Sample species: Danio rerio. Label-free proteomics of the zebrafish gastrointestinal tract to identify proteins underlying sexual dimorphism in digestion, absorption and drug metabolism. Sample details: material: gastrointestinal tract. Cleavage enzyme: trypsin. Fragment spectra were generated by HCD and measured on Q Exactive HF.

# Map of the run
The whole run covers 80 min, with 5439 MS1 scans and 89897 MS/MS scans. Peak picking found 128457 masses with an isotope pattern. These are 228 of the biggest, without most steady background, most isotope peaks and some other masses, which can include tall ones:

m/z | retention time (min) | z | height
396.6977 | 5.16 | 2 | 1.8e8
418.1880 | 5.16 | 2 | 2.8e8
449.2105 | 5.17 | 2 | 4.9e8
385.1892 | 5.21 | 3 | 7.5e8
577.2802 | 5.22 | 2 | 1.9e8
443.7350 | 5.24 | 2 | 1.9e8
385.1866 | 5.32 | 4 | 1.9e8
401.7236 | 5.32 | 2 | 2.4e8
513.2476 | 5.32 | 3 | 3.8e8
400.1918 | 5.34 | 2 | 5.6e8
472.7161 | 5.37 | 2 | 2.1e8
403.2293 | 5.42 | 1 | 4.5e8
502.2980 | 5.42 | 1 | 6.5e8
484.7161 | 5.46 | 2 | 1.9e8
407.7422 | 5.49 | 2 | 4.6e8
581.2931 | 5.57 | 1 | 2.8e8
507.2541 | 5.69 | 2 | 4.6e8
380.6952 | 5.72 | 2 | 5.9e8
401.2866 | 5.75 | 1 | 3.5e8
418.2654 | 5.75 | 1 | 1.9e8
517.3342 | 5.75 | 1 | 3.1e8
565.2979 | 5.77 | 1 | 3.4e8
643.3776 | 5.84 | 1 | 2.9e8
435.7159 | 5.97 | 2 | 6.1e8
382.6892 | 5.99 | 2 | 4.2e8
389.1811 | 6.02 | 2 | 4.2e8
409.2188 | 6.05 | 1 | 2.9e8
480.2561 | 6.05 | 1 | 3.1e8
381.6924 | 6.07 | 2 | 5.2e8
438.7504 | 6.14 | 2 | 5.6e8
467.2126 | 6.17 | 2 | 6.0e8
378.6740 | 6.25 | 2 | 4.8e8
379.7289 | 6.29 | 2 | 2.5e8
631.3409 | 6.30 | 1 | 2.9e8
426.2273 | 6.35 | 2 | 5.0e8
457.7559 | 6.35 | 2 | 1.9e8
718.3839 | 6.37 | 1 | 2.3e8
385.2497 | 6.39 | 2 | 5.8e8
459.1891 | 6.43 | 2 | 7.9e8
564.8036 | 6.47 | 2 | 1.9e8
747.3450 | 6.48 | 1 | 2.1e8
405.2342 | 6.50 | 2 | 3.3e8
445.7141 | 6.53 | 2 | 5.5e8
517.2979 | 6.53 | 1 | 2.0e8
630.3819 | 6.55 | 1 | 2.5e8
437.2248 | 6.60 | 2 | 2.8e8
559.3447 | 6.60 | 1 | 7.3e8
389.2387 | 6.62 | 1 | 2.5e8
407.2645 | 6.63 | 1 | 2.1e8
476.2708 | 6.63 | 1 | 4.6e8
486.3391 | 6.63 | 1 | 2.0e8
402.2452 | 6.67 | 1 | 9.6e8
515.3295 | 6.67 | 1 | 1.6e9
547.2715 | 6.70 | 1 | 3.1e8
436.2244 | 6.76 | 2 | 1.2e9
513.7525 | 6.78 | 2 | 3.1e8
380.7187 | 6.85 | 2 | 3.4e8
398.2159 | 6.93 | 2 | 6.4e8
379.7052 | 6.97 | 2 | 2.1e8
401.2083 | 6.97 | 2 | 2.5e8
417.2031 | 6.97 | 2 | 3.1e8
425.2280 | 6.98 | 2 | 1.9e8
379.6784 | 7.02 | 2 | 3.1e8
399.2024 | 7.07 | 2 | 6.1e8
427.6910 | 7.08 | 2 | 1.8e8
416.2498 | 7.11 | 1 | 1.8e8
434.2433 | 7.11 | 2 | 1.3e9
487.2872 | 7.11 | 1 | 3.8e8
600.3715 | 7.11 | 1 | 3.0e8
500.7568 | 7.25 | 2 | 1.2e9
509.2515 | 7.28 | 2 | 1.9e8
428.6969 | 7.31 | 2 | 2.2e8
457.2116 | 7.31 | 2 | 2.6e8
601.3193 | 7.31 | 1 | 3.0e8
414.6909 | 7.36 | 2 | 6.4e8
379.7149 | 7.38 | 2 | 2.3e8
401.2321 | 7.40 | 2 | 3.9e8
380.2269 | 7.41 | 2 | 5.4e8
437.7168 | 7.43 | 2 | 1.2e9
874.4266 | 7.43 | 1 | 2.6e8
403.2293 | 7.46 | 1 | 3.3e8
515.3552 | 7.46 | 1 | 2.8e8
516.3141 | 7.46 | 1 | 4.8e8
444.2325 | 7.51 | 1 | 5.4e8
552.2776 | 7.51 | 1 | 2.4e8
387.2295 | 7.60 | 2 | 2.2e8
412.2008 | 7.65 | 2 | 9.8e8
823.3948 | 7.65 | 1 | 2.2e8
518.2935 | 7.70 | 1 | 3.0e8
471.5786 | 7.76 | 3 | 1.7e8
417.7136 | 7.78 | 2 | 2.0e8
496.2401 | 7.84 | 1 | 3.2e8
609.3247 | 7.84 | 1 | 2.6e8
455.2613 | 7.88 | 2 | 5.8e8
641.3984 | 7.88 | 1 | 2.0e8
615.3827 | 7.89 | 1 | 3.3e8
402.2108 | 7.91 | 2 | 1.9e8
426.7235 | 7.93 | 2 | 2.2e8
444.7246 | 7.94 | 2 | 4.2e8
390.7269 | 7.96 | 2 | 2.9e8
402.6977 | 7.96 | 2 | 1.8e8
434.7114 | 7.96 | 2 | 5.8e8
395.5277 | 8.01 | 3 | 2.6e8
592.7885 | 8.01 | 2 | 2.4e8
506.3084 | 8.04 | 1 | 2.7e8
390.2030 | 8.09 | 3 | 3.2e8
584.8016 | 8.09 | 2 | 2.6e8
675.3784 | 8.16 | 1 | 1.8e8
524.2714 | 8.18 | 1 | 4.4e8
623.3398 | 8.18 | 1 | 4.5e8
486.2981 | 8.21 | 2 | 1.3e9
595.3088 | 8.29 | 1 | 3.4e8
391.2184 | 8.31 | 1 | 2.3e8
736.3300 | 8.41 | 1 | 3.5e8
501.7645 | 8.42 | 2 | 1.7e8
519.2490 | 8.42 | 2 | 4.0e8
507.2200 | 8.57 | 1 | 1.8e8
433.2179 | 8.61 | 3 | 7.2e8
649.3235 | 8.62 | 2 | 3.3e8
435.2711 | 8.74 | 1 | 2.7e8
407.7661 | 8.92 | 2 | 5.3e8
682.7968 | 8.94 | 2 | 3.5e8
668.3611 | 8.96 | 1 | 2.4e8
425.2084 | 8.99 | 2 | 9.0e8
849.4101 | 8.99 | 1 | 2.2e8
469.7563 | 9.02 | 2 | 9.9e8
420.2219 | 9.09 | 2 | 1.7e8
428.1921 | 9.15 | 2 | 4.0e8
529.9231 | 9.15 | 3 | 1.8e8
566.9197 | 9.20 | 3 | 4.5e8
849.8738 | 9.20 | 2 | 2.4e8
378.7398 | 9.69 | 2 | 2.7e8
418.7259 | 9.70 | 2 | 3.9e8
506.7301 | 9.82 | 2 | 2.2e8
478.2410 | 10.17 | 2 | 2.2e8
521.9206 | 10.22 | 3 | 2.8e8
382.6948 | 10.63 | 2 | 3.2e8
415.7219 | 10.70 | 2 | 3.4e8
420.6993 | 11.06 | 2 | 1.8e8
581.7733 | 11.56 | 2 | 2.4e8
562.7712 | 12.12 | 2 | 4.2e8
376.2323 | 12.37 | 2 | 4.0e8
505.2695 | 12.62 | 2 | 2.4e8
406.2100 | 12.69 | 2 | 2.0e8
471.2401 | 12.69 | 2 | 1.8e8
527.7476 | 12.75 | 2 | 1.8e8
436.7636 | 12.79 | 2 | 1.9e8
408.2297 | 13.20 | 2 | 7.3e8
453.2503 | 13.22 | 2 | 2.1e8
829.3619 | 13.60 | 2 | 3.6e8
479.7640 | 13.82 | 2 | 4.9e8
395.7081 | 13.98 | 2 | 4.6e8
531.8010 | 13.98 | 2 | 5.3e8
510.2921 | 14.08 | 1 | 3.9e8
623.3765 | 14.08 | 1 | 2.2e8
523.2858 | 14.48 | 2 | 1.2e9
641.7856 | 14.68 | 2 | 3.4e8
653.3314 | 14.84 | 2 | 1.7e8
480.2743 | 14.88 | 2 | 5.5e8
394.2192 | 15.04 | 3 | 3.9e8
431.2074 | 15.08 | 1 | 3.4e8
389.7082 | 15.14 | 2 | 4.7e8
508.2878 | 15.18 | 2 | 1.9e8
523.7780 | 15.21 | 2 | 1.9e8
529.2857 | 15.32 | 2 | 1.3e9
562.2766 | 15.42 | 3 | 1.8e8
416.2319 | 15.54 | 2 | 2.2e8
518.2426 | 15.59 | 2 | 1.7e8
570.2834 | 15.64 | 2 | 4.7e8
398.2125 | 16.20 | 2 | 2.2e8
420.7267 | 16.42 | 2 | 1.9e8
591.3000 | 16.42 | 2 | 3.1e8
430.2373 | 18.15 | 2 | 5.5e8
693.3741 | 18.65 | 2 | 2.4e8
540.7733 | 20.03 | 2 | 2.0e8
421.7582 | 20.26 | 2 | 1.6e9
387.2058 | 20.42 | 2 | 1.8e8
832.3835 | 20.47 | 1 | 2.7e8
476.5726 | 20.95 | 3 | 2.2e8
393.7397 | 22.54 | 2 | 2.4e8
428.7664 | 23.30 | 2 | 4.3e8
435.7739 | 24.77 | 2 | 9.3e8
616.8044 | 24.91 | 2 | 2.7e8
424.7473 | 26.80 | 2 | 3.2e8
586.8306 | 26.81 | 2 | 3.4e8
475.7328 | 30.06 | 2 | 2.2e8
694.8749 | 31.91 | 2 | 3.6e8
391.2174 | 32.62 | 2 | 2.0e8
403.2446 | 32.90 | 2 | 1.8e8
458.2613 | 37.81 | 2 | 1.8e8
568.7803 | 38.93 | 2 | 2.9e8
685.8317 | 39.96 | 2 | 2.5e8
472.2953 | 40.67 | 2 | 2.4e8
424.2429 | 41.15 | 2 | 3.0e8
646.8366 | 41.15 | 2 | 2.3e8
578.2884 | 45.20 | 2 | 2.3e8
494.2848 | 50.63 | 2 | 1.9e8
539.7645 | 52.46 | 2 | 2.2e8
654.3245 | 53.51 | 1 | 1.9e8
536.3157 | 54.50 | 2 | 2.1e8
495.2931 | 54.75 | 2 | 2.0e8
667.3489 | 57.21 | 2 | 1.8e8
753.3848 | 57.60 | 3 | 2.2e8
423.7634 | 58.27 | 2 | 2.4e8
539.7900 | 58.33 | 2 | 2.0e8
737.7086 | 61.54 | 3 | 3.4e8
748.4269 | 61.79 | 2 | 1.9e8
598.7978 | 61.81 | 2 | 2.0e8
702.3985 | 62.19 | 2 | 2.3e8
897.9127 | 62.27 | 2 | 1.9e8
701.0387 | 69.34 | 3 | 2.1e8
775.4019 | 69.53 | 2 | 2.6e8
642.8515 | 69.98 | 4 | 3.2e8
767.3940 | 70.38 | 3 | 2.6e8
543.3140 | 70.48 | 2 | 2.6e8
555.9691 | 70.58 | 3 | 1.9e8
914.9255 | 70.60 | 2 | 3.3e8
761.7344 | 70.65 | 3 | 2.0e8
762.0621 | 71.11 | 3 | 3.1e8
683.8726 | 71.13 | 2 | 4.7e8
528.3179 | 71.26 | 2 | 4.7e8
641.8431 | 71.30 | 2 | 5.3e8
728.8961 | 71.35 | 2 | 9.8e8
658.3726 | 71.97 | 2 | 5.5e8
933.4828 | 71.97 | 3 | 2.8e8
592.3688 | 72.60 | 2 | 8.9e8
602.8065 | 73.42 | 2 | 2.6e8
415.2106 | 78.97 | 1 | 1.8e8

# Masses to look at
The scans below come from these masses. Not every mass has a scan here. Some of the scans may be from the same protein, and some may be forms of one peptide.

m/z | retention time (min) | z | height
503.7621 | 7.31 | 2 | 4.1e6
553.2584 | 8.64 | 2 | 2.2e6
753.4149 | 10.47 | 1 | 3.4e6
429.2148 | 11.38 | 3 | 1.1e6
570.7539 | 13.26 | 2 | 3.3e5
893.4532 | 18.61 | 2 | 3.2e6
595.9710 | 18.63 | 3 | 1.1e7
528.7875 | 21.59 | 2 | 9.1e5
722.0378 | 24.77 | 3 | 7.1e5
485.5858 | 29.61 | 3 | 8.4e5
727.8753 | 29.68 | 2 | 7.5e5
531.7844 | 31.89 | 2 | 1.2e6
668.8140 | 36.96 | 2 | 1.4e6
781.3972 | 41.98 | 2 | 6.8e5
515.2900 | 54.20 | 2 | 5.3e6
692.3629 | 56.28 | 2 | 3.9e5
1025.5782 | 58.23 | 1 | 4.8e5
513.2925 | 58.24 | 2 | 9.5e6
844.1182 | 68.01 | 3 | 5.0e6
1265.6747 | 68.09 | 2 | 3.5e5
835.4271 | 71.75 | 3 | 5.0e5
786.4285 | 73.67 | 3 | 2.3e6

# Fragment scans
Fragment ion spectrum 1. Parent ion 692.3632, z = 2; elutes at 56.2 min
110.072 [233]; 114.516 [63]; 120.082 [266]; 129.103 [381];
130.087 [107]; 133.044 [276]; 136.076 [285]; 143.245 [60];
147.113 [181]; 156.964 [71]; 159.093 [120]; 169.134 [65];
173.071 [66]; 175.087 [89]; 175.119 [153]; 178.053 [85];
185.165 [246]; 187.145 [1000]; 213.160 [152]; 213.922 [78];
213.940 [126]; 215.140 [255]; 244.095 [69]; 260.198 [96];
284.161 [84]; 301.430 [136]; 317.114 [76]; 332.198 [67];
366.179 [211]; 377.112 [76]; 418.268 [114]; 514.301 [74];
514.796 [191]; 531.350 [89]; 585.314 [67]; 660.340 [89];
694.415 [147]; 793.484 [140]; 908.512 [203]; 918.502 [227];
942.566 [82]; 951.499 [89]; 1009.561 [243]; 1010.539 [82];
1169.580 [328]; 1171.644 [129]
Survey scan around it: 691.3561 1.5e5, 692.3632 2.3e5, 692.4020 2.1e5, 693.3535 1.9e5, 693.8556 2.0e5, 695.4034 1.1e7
Peak labels: 147.113 y1 | 260.198 y2 | 418.268 y4 | 531.350 y5 | 694.415 y6 | 793.484 y7 | 908.512 y8 | 1009.561 y9 | 215.140 b2 | 129.103 y1-H2O | 130.087 y1-NH3 | 187.145 a2 | 377.112 int C[Carbamidomethyl]TD | 133.044 C(cam) immonium | 136.076 Y immonium
Possible sequences:
  TLC[Carbamidomethyl]TDVYIGTLK [99%]
Protein: Zinc transporter 7 (slc30a7, A5PMX1)

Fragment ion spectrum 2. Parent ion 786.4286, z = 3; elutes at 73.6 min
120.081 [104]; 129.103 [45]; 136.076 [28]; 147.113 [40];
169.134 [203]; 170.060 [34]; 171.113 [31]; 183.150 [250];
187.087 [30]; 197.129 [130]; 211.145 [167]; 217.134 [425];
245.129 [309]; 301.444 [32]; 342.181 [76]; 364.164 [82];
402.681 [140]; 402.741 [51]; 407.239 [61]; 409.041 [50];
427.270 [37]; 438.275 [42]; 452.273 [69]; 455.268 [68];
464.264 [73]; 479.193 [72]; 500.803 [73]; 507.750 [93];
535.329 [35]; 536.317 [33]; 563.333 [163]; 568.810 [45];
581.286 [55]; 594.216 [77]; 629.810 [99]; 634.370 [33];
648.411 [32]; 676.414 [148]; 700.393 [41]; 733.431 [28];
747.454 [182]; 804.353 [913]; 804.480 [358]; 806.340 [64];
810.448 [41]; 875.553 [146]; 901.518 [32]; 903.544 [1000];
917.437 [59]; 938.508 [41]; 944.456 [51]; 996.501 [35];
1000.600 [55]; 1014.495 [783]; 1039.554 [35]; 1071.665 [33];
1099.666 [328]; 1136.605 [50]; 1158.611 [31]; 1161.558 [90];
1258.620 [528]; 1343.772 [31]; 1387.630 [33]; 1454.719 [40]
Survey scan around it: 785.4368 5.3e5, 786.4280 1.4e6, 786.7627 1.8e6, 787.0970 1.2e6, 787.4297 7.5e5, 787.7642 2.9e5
Peak labels: 147.113 y1 | 364.164 y3 | 479.193 y4 | 594.216 y5 | 804.353 y7 | 402.681 y7++ | 917.437 y8 | 1014.495 y9 | 507.750 y9++ | 1161.558 y10 | 581.286 y10++ | 1258.620 y11 | 629.810 y11++ | 1454.719 y13 | 171.113 b2 | 407.239 b4 | 464.264 b5 | 563.333 b6 | 676.414 b7 | 747.454 b8 | 804.480 b9 | 402.741 b9++ | 903.544 b10 | 452.273 b10++ | 1000.600 b11 | 500.803 b11++ | 1099.666 b12 | 1343.772 b14 | 129.103 y1-H2O | 996.501 y9-H2O | 938.508 y18-H2O++ | 1071.665 a12 | 169.134 int VP-CO | 183.150 int PI-CO | 197.129 int VP | 211.145 int PI | 217.134 int PF-CO | 245.129 int PF | 342.181 int PFP | 455.268 int PFPI | 120.081 F immonium
Possible sequences:
  AVVHGVLAGVPVPFPIPIDDGC[Carbamidomethyl]K [99%]
Protein: NPC intracellular cholesterol transporter 2 (npc2, Q9DGJ3)

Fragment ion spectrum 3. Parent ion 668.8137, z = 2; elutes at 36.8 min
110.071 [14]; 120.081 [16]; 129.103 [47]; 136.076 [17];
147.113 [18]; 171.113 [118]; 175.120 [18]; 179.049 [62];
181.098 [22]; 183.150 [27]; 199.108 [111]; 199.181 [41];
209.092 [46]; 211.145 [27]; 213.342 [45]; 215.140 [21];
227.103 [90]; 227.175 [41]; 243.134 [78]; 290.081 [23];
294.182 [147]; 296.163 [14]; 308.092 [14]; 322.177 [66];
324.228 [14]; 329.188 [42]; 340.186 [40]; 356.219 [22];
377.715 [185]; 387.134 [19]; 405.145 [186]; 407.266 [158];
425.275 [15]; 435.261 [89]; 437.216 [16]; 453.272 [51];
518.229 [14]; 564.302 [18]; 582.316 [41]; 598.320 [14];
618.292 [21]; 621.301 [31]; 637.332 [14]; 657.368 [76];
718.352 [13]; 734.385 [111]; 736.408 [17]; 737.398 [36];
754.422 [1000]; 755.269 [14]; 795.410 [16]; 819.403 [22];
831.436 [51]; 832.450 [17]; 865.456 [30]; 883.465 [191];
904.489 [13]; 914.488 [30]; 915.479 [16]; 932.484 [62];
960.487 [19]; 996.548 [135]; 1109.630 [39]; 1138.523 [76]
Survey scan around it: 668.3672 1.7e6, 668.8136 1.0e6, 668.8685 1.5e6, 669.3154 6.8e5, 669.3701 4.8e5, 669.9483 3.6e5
Peak labels: 179.049 y1 | 308.092 y2 | 405.145 y3 | 518.229 y4 | 1138.523 y10 | 618.292 y11++ | 199.108 b2 | 296.163 b3 | 819.403 b8 | 932.484 b9 | 290.081 y2-H2O | 387.134 y3-H2O | 181.098 b2-H2O | 171.113 a2 | 904.489 a9 | 110.071 H immonium
Possible sequences:
  TPPSLDHALPEC[Carbamidomethyl] [99%]
Protein: Zinc transporter 7 (slc30a7, A5PMX1)

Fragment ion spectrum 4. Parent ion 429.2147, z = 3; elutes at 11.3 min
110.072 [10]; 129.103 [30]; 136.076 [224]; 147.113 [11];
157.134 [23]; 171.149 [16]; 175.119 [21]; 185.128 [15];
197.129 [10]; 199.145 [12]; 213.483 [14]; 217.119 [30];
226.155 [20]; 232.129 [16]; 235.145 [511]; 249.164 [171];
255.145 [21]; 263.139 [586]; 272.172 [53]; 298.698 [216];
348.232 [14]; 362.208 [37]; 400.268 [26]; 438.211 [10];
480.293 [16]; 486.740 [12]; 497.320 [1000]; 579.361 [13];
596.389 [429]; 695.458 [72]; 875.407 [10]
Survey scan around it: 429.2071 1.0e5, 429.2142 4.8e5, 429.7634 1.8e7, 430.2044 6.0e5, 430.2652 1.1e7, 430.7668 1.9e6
Peak labels: 175.119 y1 | 875.407 y7 | 438.211 y7++ | 486.740 y8++ | 185.128 b2 | 157.134 a2 | 110.072 H immonium
Possible sequences:
  ALEPPDVHHDR [90%]
Protein: Zinc transporter 7 (slc30a7, A5PMX1)
Probable co-eluting peptide: YVVPKPR/2 at m/z 429.76, with 263.139 b2 | 272.172 y2 | 362.208 b3 | 400.268 y3 | 497.320 y4 | 596.389 y5 | 695.458 y6

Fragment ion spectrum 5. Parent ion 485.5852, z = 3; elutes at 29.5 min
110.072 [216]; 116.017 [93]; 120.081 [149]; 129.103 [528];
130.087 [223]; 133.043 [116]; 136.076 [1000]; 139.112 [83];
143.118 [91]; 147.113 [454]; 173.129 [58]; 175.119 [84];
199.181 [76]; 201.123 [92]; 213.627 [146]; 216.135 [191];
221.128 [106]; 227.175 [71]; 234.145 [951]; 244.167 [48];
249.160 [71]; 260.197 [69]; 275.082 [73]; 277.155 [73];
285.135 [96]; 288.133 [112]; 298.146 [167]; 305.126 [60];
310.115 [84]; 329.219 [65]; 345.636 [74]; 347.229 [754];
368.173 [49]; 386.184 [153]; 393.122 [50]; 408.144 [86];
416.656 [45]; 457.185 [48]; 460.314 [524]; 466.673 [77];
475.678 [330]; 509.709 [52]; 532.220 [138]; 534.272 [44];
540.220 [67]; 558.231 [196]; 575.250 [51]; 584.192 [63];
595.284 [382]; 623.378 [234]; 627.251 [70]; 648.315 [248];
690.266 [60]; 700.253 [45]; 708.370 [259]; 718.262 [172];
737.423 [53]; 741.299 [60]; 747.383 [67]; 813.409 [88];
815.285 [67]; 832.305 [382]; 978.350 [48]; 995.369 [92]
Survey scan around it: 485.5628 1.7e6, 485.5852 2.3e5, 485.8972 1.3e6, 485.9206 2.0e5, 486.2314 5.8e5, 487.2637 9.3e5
Peak labels: 147.113 y1 | 260.197 y2 | 534.272 y4 | 648.315 y5 | 747.383 y6 | 595.284 b5 | 298.146 b5++ | 708.370 b6 | 129.103 y1-H2O | 130.087 y1-NH3 | 133.043 C(cam) immonium
Possible sequences:
  PRPEDIVNC[Carbamidomethyl]NLK [99%]
Protein: Actopaxin (parvaa, Q6DRM4)

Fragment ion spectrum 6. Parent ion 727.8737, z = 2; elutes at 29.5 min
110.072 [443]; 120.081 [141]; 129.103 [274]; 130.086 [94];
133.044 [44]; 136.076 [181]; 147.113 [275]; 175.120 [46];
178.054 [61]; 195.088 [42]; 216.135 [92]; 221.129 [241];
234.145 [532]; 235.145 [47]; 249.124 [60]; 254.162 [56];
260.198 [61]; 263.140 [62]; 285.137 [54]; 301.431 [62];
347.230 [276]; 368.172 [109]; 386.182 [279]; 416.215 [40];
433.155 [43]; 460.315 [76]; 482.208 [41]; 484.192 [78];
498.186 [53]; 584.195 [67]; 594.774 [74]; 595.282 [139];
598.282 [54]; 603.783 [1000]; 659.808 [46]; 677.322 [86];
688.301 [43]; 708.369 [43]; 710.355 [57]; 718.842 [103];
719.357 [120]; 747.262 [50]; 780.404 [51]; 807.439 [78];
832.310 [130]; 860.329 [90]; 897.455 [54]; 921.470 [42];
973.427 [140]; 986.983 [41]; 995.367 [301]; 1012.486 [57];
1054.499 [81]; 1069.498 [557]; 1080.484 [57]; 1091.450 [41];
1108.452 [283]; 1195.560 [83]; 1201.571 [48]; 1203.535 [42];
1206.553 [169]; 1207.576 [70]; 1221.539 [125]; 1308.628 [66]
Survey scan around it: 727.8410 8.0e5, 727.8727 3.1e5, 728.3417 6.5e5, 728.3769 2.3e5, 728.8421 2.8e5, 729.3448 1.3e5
Same neutral mass as scan 5, at another charge and at about the same time. Recurring here: that scan's b5, b6, y1 and y2.
Peak labels: 147.113 y1 | 260.198 y2 | 254.162 b2 | 595.282 b5 | 708.369 b6 | 807.439 b7 | 921.470 b8 | 1195.560 b10 | 598.282 b10++ | 1308.628 b11 | 129.103 y1-H2O | 130.086 y1-NH3 | 719.357 prec-NH3++ | 133.044 C(cam) immonium
Possible sequences:
  PRPEDIVNC[Carbamidomethyl]NLK [90%]
Protein: Actopaxin (parvaa, Q6DRM4)

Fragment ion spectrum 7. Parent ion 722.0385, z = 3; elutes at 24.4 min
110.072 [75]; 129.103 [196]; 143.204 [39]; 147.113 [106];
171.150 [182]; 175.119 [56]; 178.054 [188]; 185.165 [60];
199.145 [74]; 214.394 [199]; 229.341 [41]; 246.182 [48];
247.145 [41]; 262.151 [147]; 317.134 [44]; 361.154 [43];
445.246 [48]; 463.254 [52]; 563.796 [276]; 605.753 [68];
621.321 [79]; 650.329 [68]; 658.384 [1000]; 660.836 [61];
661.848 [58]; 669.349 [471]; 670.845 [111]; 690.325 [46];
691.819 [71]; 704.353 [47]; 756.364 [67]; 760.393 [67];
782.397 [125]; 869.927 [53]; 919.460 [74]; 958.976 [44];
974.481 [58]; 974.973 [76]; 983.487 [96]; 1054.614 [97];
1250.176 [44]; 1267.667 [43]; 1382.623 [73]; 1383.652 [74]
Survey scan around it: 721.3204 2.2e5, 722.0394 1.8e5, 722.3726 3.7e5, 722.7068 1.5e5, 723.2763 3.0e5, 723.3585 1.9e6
Peak labels: 147.113 y1 | 782.397 y6 | 1382.623 y11 | 691.819 y11++ | 869.927 y14++ | 919.460 y15++ | 983.487 y16++ | 199.145 b2 | 563.796 b10++ | 129.103 y1-H2O | 974.481 y16-H2O++ | 974.973 y16-NH3++ | 171.150 a2 | 110.072 H immonium
Possible sequences:
  VVQVDIKPC[Carbamidomethyl]SQQPC[Carbamidomethyl]QLHK [90%]
Protein: a variant or close relative of NPC intracellular cholesterol transporter 2 (npc2, Q9DGJ3)

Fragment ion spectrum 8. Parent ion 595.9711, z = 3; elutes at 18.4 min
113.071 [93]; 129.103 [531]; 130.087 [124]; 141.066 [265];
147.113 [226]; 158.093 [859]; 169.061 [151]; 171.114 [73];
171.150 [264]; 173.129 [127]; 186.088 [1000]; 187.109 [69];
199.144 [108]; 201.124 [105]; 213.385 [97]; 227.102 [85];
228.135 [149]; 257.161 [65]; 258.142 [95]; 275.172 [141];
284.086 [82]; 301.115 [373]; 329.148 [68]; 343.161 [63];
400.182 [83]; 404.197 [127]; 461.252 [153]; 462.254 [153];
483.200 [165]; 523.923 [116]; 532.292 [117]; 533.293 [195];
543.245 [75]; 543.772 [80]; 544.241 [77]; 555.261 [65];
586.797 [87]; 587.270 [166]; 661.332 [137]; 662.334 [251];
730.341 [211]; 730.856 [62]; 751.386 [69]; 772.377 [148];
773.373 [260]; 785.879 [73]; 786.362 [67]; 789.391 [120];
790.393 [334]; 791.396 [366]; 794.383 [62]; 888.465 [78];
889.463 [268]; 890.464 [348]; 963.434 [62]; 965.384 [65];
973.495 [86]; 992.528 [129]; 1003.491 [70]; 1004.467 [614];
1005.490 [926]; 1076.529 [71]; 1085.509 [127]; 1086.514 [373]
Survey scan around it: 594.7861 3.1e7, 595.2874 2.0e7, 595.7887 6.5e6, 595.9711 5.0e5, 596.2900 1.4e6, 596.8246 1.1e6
Peak labels: 147.113 y1 | 404.197 y3 | 794.383 y13++ | 199.144 b2 | 129.103 y1-H2O | 130.087 y1-NH3 | 785.879 y13-NH3++ | 171.150 a2
Possible sequences:
  VVQVDIKPC[Carbamidomethyl]SQQPC[Carbamidomethyl]K [90%]
Protein: NPC intracellular cholesterol transporter 2 (npc2, Q9DGJ3)

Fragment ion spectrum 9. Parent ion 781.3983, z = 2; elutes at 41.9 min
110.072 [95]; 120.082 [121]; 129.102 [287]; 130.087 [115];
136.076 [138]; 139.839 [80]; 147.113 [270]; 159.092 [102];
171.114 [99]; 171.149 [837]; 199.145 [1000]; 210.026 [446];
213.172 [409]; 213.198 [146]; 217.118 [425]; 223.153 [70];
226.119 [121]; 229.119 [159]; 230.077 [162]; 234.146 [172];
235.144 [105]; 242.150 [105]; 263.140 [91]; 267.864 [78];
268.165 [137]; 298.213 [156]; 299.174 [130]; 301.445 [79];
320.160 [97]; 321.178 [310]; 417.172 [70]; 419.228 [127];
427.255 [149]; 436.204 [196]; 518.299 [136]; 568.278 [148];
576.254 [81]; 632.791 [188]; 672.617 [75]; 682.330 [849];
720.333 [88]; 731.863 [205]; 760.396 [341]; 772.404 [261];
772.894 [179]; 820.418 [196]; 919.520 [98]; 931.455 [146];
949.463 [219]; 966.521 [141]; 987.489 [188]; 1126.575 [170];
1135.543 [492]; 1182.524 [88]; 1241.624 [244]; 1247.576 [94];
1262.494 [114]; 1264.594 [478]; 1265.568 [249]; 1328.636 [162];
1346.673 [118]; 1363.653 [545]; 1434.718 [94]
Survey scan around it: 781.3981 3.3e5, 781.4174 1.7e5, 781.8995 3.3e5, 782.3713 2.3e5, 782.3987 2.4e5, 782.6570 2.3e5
Peak labels: 147.113 y1 | 234.146 y2 | 321.178 y3 | 436.204 y4 | 820.418 y7 | 949.463 y8 | 1135.543 y9 | 568.278 y9++ | 1264.594 y10 | 632.791 y10++ | 1363.653 y11 | 682.330 y11++ | 731.863 y12++ | 199.145 b2 | 298.213 b3 | 427.255 b4 | 1241.624 b10 | 1328.636 b11 | 129.102 y1-H2O | 130.087 y1-NH3 | 217.118 y2-NH3 | 931.455 y8-H2O | 171.149 a2 | 772.404 prec-H2O++ | 772.894 prec-NH3++ | 229.119 int VE | 159.092 W immonium
Possible sequences:
  VVVEWELRDDSSK [99%]
Protein: NPC intracellular cholesterol transporter 2 (npc2, Q9DGJ3)

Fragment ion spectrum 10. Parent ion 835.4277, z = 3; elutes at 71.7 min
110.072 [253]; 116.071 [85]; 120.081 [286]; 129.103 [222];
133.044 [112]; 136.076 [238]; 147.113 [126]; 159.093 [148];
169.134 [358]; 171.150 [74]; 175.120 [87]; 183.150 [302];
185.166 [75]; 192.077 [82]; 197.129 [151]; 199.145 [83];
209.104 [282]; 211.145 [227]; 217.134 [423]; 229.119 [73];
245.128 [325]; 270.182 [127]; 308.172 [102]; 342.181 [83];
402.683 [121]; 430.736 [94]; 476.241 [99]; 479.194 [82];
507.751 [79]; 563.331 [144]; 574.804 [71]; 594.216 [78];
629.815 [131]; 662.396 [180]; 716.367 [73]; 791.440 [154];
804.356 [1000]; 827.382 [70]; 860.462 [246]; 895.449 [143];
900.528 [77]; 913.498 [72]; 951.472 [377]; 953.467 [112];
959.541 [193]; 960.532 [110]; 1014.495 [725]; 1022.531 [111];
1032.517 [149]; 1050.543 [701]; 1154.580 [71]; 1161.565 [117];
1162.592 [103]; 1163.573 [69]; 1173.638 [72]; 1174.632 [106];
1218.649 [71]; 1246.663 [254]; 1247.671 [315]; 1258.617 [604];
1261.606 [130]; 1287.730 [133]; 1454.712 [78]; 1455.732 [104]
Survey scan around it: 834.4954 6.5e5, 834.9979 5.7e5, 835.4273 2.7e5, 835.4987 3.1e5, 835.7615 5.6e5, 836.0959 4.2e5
Peak labels: 147.113 y1 | 479.194 y4 | 594.216 y5 | 804.356 y7 | 402.683 y7++ | 1014.495 y9 | 507.751 y9++ | 1161.565 y10 | 1258.617 y11 | 629.815 y11++ | 270.182 b3 | 563.331 b6 | 662.396 b7 | 791.440 b8 | 951.472 b9 | 476.241 b9++ | 1050.543 b10 | 1246.663 b12 | 129.103 y1-H2O | 169.134 int VP-CO | 171.150 int VV-CO | 183.150 int PI-CO | 197.129 int VP | 199.145 int VV | 211.145 int PI | 217.134 int PF-CO | 229.119 int VE | 245.128 int PF | 342.181 int PFP | 110.072 H immonium | 120.081 F immonium | 133.044 C(cam) immonium | 1247.671 b12 isotope
Possible sequences:
  AVVHGVVEC[Carbamidomethyl]VPVPFPIPIDDGC[Carbamidomethyl]K [99%]
Protein: a variant or close relative of NPC intracellular cholesterol transporter 2 (npc2, Q9DGJ3)

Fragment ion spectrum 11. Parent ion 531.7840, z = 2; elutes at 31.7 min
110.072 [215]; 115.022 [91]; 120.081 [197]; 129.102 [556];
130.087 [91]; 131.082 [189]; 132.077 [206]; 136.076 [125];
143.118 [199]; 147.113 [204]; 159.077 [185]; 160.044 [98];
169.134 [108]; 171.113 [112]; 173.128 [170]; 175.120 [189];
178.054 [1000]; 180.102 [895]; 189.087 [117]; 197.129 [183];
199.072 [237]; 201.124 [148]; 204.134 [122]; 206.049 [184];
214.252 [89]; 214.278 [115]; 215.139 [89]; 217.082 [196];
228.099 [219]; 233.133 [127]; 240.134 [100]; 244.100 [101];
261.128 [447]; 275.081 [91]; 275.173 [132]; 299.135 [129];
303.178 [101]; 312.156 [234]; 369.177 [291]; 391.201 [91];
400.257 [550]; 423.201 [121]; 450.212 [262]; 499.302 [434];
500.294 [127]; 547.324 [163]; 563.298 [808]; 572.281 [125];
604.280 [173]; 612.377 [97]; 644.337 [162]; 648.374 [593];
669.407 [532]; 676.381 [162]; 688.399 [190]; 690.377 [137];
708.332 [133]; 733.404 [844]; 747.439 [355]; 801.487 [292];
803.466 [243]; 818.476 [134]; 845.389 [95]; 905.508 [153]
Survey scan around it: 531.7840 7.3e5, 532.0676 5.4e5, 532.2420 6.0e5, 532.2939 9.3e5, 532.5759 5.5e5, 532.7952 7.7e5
Peak labels: 175.120 y1 | 303.178 y2 | 450.212 y3 | 563.298 y4 | 676.381 y5 | 733.404 y6 | 217.082 b2 | 499.302 y4-CH4SO | 669.407 y6-CH4SO | 199.072 b2-H2O | 312.156 b3-H2O | 369.177 b4-H2O | 189.087 a2
Possible sequences:
  ESIGILM[Oxidation]QR [99%]
Protein: Zinc transporter 7 (slc30a7, A5PMX1)

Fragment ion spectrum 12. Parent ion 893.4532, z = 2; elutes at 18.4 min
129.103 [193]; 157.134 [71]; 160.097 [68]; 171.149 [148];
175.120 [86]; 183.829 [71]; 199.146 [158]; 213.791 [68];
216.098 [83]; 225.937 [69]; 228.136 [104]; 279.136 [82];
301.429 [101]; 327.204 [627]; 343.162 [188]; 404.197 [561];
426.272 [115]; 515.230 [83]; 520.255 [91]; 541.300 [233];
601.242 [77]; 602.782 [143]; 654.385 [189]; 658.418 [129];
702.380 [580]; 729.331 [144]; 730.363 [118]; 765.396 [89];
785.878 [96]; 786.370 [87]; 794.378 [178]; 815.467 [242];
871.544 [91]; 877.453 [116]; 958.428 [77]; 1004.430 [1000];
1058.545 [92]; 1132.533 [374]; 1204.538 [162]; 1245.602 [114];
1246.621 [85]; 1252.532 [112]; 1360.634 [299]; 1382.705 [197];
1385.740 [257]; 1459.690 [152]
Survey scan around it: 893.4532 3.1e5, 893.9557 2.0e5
Same neutral mass as scan 8, in a different charge state and at about the same time. The peaks in common include that scan's b2, y3 and y13++.
Peak labels: 404.197 y3 | 1004.430 y8 | 1132.533 y9 | 1245.602 y10 | 1360.634 y11 | 1459.690 y12 | 730.363 y12++ | 794.378 y13++ | 199.146 b2 | 327.204 b3 | 426.272 b4 | 541.300 b5 | 654.385 b6 | 1382.705 b12 | 129.103 y1-H2O | 515.230 y4-NH3 | 729.331 y6-H2O | 785.878 y13-NH3++ | 171.149 a2 | 216.098 int SQ | 228.136 int VQ | 343.162 int QVD | 601.242 int PC[Carbamidomethyl]SQQ
Possible sequences:
  VVQVDIKPC[Carbamidomethyl]SQQPC[Carbamidomethyl]K [99%]
Protein: NPC intracellular cholesterol transporter 2 (npc2, Q9DGJ3)

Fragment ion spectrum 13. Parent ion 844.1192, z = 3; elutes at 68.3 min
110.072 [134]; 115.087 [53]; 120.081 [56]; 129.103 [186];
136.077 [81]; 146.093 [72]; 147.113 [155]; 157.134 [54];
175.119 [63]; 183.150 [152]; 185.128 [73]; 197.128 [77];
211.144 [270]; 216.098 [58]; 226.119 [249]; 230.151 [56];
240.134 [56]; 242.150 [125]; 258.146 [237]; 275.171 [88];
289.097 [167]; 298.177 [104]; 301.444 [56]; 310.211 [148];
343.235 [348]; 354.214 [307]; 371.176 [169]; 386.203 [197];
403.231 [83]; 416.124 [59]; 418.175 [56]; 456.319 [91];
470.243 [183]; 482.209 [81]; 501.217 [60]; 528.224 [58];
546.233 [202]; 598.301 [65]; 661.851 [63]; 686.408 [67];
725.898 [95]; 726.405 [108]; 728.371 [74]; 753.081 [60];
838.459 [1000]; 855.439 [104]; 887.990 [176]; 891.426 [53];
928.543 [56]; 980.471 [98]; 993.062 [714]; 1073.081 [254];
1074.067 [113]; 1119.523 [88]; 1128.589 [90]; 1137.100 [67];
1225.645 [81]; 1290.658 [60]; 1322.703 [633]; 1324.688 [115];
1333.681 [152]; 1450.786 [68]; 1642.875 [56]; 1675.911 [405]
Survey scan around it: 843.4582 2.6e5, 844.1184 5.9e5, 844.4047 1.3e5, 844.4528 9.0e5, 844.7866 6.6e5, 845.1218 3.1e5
Peak labels: 147.113 y1 | 343.235 y3 | 456.319 y4 | 686.408 y6 | 1225.645 y10 | 1322.703 y11 | 661.851 y11++ | 1450.786 y12 | 725.898 y12++ | 1675.911 y14 | 838.459 y14++ | 887.990 y15++ | 993.062 y17++ | 1073.081 y18++ | 1137.100 y19++ | 258.146 b3 | 386.203 b4 | 546.233 b5 | 855.439 b8 | 129.103 y1-H2O | 1128.589 y19-NH3++ | 240.134 b3-H2O | 528.224 b5-H2O | 230.151 a3 | 183.150 int PI-CO | 197.128 int VP | 211.144 int PI | 226.119 int PQ | 242.150 int IQ | 289.097 int QC[Carbamidomethyl] | 310.211 int PIV | 354.214 int PQK | 371.176 int C[Carbamidomethyl]PI | 470.243 int C[Carbamidomethyl]PIV | 728.371 int PQKPYN | 136.077 Y immonium | 726.405 y12++ isotope
Possible sequences:
  SGIQC[Carbamidomethyl]PIVPQKPYNYVTELPVK [99%]
Protein: NPC intracellular cholesterol transporter 2 (npc2, Q9DGJ3)

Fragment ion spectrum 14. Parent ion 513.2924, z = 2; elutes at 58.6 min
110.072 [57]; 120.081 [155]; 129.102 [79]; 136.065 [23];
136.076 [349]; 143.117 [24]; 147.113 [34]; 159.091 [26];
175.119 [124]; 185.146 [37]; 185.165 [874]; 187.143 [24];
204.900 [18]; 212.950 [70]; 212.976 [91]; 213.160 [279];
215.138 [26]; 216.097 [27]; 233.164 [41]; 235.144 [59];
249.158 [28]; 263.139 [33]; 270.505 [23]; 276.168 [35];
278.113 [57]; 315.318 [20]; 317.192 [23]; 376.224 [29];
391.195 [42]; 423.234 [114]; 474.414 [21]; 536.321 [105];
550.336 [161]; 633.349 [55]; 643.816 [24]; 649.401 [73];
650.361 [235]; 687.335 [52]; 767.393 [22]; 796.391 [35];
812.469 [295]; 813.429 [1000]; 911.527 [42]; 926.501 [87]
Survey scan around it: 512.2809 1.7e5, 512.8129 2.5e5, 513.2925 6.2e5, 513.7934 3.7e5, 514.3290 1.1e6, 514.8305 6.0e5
Peak labels: 175.119 y1 | 276.168 y2 | 423.234 y3 | 536.321 y4 | 650.361 y5 | 813.429 y6 | 213.160 b2 | 376.224 b3 | 185.165 a2 | 278.113 int YN | 120.081 F immonium | 136.076 Y immonium
Possible sequences:
  VIYNLFTR [99%]
Protein: Actopaxin (parvaa, Q6DRM4)

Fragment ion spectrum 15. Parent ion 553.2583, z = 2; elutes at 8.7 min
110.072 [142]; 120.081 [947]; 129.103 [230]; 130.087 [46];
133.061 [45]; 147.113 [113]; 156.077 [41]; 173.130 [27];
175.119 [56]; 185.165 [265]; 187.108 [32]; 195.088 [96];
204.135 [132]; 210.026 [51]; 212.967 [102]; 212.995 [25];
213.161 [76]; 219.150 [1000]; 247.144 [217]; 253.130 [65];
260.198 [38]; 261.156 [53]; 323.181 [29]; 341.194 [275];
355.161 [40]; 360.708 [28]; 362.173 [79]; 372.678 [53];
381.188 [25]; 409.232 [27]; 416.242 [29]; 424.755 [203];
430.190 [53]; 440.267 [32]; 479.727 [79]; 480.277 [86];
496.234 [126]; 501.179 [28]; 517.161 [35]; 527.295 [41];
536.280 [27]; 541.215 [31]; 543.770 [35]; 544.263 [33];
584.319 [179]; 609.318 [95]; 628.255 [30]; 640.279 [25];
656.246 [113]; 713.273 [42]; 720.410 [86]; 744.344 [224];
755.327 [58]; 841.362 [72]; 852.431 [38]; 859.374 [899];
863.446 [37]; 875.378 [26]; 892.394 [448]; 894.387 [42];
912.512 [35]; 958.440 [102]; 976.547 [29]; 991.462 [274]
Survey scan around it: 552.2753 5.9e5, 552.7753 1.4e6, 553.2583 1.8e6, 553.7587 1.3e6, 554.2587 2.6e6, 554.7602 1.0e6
Peak labels: 147.113 y1 | 204.135 y2 | 341.194 y3 | 440.267 y4 | 527.295 y5 | 584.319 y6 | 744.344 y7 | 372.678 y7++ | 859.374 y8 | 430.190 y8++ | 958.440 y9 | 479.727 y9++ | 247.144 b2 | 362.173 b3 | 129.103 y1-H2O | 130.087 y1-NH3 | 187.108 y2-NH3 | 323.181 y3-H2O | 841.362 y8-H2O | 219.150 a2 | 544.263 prec-H2O++ | 195.088 int HG | 381.188 int GSVH | 110.072 H immonium | 120.081 F immonium
Possible sequences:
  FVDC[Carbamidomethyl]GSVHGK [99%]
Protein: a variant or close relative of NPC intracellular cholesterol transporter 2 (npc2, Q9DGJ3)

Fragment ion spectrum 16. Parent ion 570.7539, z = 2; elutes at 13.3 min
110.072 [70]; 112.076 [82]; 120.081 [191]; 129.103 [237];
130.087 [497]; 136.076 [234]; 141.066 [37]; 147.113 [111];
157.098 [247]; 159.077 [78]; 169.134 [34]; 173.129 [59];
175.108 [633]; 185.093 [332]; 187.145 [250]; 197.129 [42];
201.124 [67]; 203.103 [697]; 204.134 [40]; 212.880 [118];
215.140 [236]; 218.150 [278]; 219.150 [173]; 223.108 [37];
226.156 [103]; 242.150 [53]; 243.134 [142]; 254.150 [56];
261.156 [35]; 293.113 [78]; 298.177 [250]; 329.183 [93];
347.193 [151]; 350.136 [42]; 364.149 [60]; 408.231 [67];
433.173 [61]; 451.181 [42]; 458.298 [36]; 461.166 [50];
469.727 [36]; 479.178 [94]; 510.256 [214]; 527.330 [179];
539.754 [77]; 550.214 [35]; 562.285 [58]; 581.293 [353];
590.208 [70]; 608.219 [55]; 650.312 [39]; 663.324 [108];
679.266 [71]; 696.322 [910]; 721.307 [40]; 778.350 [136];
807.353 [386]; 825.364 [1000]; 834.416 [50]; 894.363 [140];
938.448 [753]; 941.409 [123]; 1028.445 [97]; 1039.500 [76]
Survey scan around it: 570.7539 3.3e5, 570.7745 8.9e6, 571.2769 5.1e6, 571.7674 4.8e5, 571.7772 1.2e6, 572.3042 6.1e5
Peak labels: 147.113 y1 | 204.134 y2 | 562.285 y6 | 894.363 y8 | 129.103 y1-H2O | 130.087 y1-NH3 | 219.150 a2 | 120.081 F immonium
Possible sequences:
  FVD[Carbamidomethyl]C[Carbamidomethyl]GSVDGK [30%]
  FVDC[Carbamidomethyl]GSVD[Carbamidomethyl]GK [10%]
  other [60%]
Protein: NPC intracellular cholesterol transporter 2 (npc2, Q9DGJ3), if the peptide is right

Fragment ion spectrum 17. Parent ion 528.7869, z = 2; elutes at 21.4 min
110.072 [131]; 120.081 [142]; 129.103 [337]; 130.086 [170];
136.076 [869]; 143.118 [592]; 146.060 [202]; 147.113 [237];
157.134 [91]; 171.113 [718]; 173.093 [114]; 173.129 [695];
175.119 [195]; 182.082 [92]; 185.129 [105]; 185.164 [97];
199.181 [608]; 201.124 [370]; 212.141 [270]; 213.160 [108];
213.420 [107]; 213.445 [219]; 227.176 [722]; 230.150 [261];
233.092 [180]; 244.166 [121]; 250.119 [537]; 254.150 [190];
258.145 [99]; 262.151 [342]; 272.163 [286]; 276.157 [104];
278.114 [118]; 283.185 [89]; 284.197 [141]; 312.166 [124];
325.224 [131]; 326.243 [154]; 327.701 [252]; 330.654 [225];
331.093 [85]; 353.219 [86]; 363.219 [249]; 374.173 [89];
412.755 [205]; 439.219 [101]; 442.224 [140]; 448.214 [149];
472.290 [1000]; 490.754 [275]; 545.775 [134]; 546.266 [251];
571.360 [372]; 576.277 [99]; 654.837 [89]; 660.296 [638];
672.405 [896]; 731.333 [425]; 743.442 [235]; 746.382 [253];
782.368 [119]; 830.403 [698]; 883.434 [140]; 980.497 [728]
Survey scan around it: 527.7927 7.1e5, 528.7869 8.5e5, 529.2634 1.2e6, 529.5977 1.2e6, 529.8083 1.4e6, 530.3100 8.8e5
Peak labels: 175.119 y1 | 262.151 y2 | 448.214 y4 | 660.296 y6 | 330.654 y6++ | 731.333 y7 | 830.403 y8 | 227.176 b2 | 326.243 b3 | 199.181 a2 | 284.197 int LVA
Possible sequences:
  LLVAPDADSR [99%]
Protein: Zinc transporter 7 (slc30a7, A5PMX1)

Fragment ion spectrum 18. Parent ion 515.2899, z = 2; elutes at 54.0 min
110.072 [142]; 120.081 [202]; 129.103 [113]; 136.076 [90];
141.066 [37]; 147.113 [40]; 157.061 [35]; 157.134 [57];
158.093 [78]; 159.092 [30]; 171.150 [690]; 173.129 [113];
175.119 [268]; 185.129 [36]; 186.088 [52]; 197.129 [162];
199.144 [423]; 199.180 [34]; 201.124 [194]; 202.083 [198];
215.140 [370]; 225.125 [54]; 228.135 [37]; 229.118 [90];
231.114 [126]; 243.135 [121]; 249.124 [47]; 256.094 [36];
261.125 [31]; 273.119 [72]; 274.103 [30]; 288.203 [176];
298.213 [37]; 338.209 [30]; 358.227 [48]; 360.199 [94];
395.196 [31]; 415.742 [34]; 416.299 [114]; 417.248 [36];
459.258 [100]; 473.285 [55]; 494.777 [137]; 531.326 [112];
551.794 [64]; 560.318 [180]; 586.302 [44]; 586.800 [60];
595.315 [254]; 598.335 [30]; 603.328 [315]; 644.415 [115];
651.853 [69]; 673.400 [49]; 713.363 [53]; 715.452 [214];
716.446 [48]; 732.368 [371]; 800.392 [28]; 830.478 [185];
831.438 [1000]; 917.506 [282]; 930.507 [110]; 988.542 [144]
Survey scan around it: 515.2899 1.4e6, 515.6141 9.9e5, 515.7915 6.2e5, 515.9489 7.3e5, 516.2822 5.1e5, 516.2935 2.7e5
Relative to scan 9, the neutral mass is about 532.22 Da lighter. Shared peaks include that scan's b2 and b3. Moved by the same mass: that scan's y7 to 288.203 (y2 here), y8 to 417.248 (y3 here), y9 to 603.328 (y4 here), y10 to 732.368 (y5 here), y11 to 831.438 (y6 here).
Peak labels: 175.119 y1 | 288.203 y2 | 417.248 y3 | 603.328 y4 | 732.368 y5 | 831.438 y6 | 930.507 y7 | 199.144 b2 | 298.213 b3 | 158.093 y1-NH3 | 586.302 y4-NH3 | 171.150 a2 | 201.124 int VE-CO | 215.140 int EL-CO | 225.125 int EL-H2O | 229.118 int VE | 243.135 int EL | 159.092 W immonium
Possible sequences:
  VVVEWELR [99%]
Protein: NPC intracellular cholesterol transporter 2 (npc2, Q9DGJ3)

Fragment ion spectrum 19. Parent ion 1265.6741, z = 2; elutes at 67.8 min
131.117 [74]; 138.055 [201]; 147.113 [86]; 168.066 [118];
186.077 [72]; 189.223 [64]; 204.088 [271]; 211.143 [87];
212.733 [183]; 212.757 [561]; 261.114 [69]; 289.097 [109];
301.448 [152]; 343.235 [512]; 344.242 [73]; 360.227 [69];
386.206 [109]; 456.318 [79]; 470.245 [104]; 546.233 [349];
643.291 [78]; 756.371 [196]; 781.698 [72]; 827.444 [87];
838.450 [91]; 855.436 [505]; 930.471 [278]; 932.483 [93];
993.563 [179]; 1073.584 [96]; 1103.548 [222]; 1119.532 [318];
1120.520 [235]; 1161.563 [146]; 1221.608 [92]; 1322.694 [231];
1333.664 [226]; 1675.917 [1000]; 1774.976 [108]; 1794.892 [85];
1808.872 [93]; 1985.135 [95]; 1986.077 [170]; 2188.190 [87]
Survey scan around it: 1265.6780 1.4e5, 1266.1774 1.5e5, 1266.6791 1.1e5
The same neutral mass as scan 13, in a different charge state. Recurring here: scan 13's b5, b8, y1, y3, y4, y11, y14 and y14++.
Peak labels: 147.113 y1 | 343.235 y3 | 456.318 y4 | 1322.694 y11 | 1675.917 y14 | 838.450 y14++ | 1774.976 y15 | 1985.135 y17 | 386.206 b4 | 546.233 b5 | 643.291 b6 | 756.371 b7 | 855.436 b8 | 827.444 a8 | 211.143 int PI | 289.097 int QC[Carbamidomethyl] | 470.245 int C[Carbamidomethyl]PIV
Possible sequences:
  SGIQC[Carbamidomethyl]PIVPQKPYNYVTELPVK [90%]
Protein: NPC intracellular cholesterol transporter 2 (npc2, Q9DGJ3)

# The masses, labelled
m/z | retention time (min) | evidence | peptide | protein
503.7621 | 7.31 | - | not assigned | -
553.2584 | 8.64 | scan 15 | FVDC[Carbamidomethyl]GSVHGK | a variant or close relative of npc2
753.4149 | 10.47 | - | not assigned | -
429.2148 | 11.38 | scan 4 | ALEPPDVHHDR | slc30a7
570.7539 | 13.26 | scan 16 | FVD[Carbamidomethyl]C[Carbamidomethyl]GSVDGK (only a guess) | npc2, if the peptide is right
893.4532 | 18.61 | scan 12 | VVQVDIKPC[Carbamidomethyl]SQQPC[Carbamidomethyl]K | npc2
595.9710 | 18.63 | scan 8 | VVQVDIKPC[Carbamidomethyl]SQQPC[Carbamidomethyl]K | npc2
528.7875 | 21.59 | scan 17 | LLVAPDADSR | slc30a7
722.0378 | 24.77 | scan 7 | VVQVDIKPC[Carbamidomethyl]SQQPC[Carbamidomethyl]QLHK | a variant or close relative of npc2
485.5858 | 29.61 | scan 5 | PRPEDIVNC[Carbamidomethyl]NLK | parvaa
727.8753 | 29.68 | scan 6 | PRPEDIVNC[Carbamidomethyl]NLK | parvaa
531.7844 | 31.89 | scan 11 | ESIGILM[Oxidation]QR | slc30a7
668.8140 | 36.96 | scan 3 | TPPSLDHALPEC[Carbamidomethyl] | slc30a7
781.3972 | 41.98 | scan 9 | VVVEWELRDDSSK | npc2
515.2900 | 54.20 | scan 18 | VVVEWELR | npc2
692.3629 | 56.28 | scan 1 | TLC[Carbamidomethyl]TDVYIGTLK | slc30a7
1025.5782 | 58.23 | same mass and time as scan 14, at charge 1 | VIYNLFTR | parvaa
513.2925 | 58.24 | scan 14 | VIYNLFTR | parvaa
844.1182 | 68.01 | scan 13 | SGIQC[Carbamidomethyl]PIVPQKPYNYVTELPVK | npc2
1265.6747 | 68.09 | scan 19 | SGIQC[Carbamidomethyl]PIVPQKPYNYVTELPVK | npc2
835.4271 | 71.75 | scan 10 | AVVHGVVEC[Carbamidomethyl]VPVPFPIPIDDGC[Carbamidomethyl]K | a variant or close relative of npc2
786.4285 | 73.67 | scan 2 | AVVHGVLAGVPVPFPIPIDDGC[Carbamidomethyl]K | npc2

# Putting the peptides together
- Scans 1, 3, 4, 11 and 17: 5 peptides of Zinc transporter 7 (slc30a7, A5PMX1). These scans cover residues 130-140, 299-319 and 339-360 of its 387 residues.
- Scans 2, 7, 8, 9, 10, 12, 13, 15, 18 and 19: 8 peptides of NPC intracellular cholesterol transporter 2 (npc2, Q9DGJ3) or of its close relatives. Scan 16 may belong here too.
- Scans 5, 6 and 14: 2 peptides of Actopaxin (parvaa, Q6DRM4). These scans cover residues 344-355 and 360-367 of its 372 residues.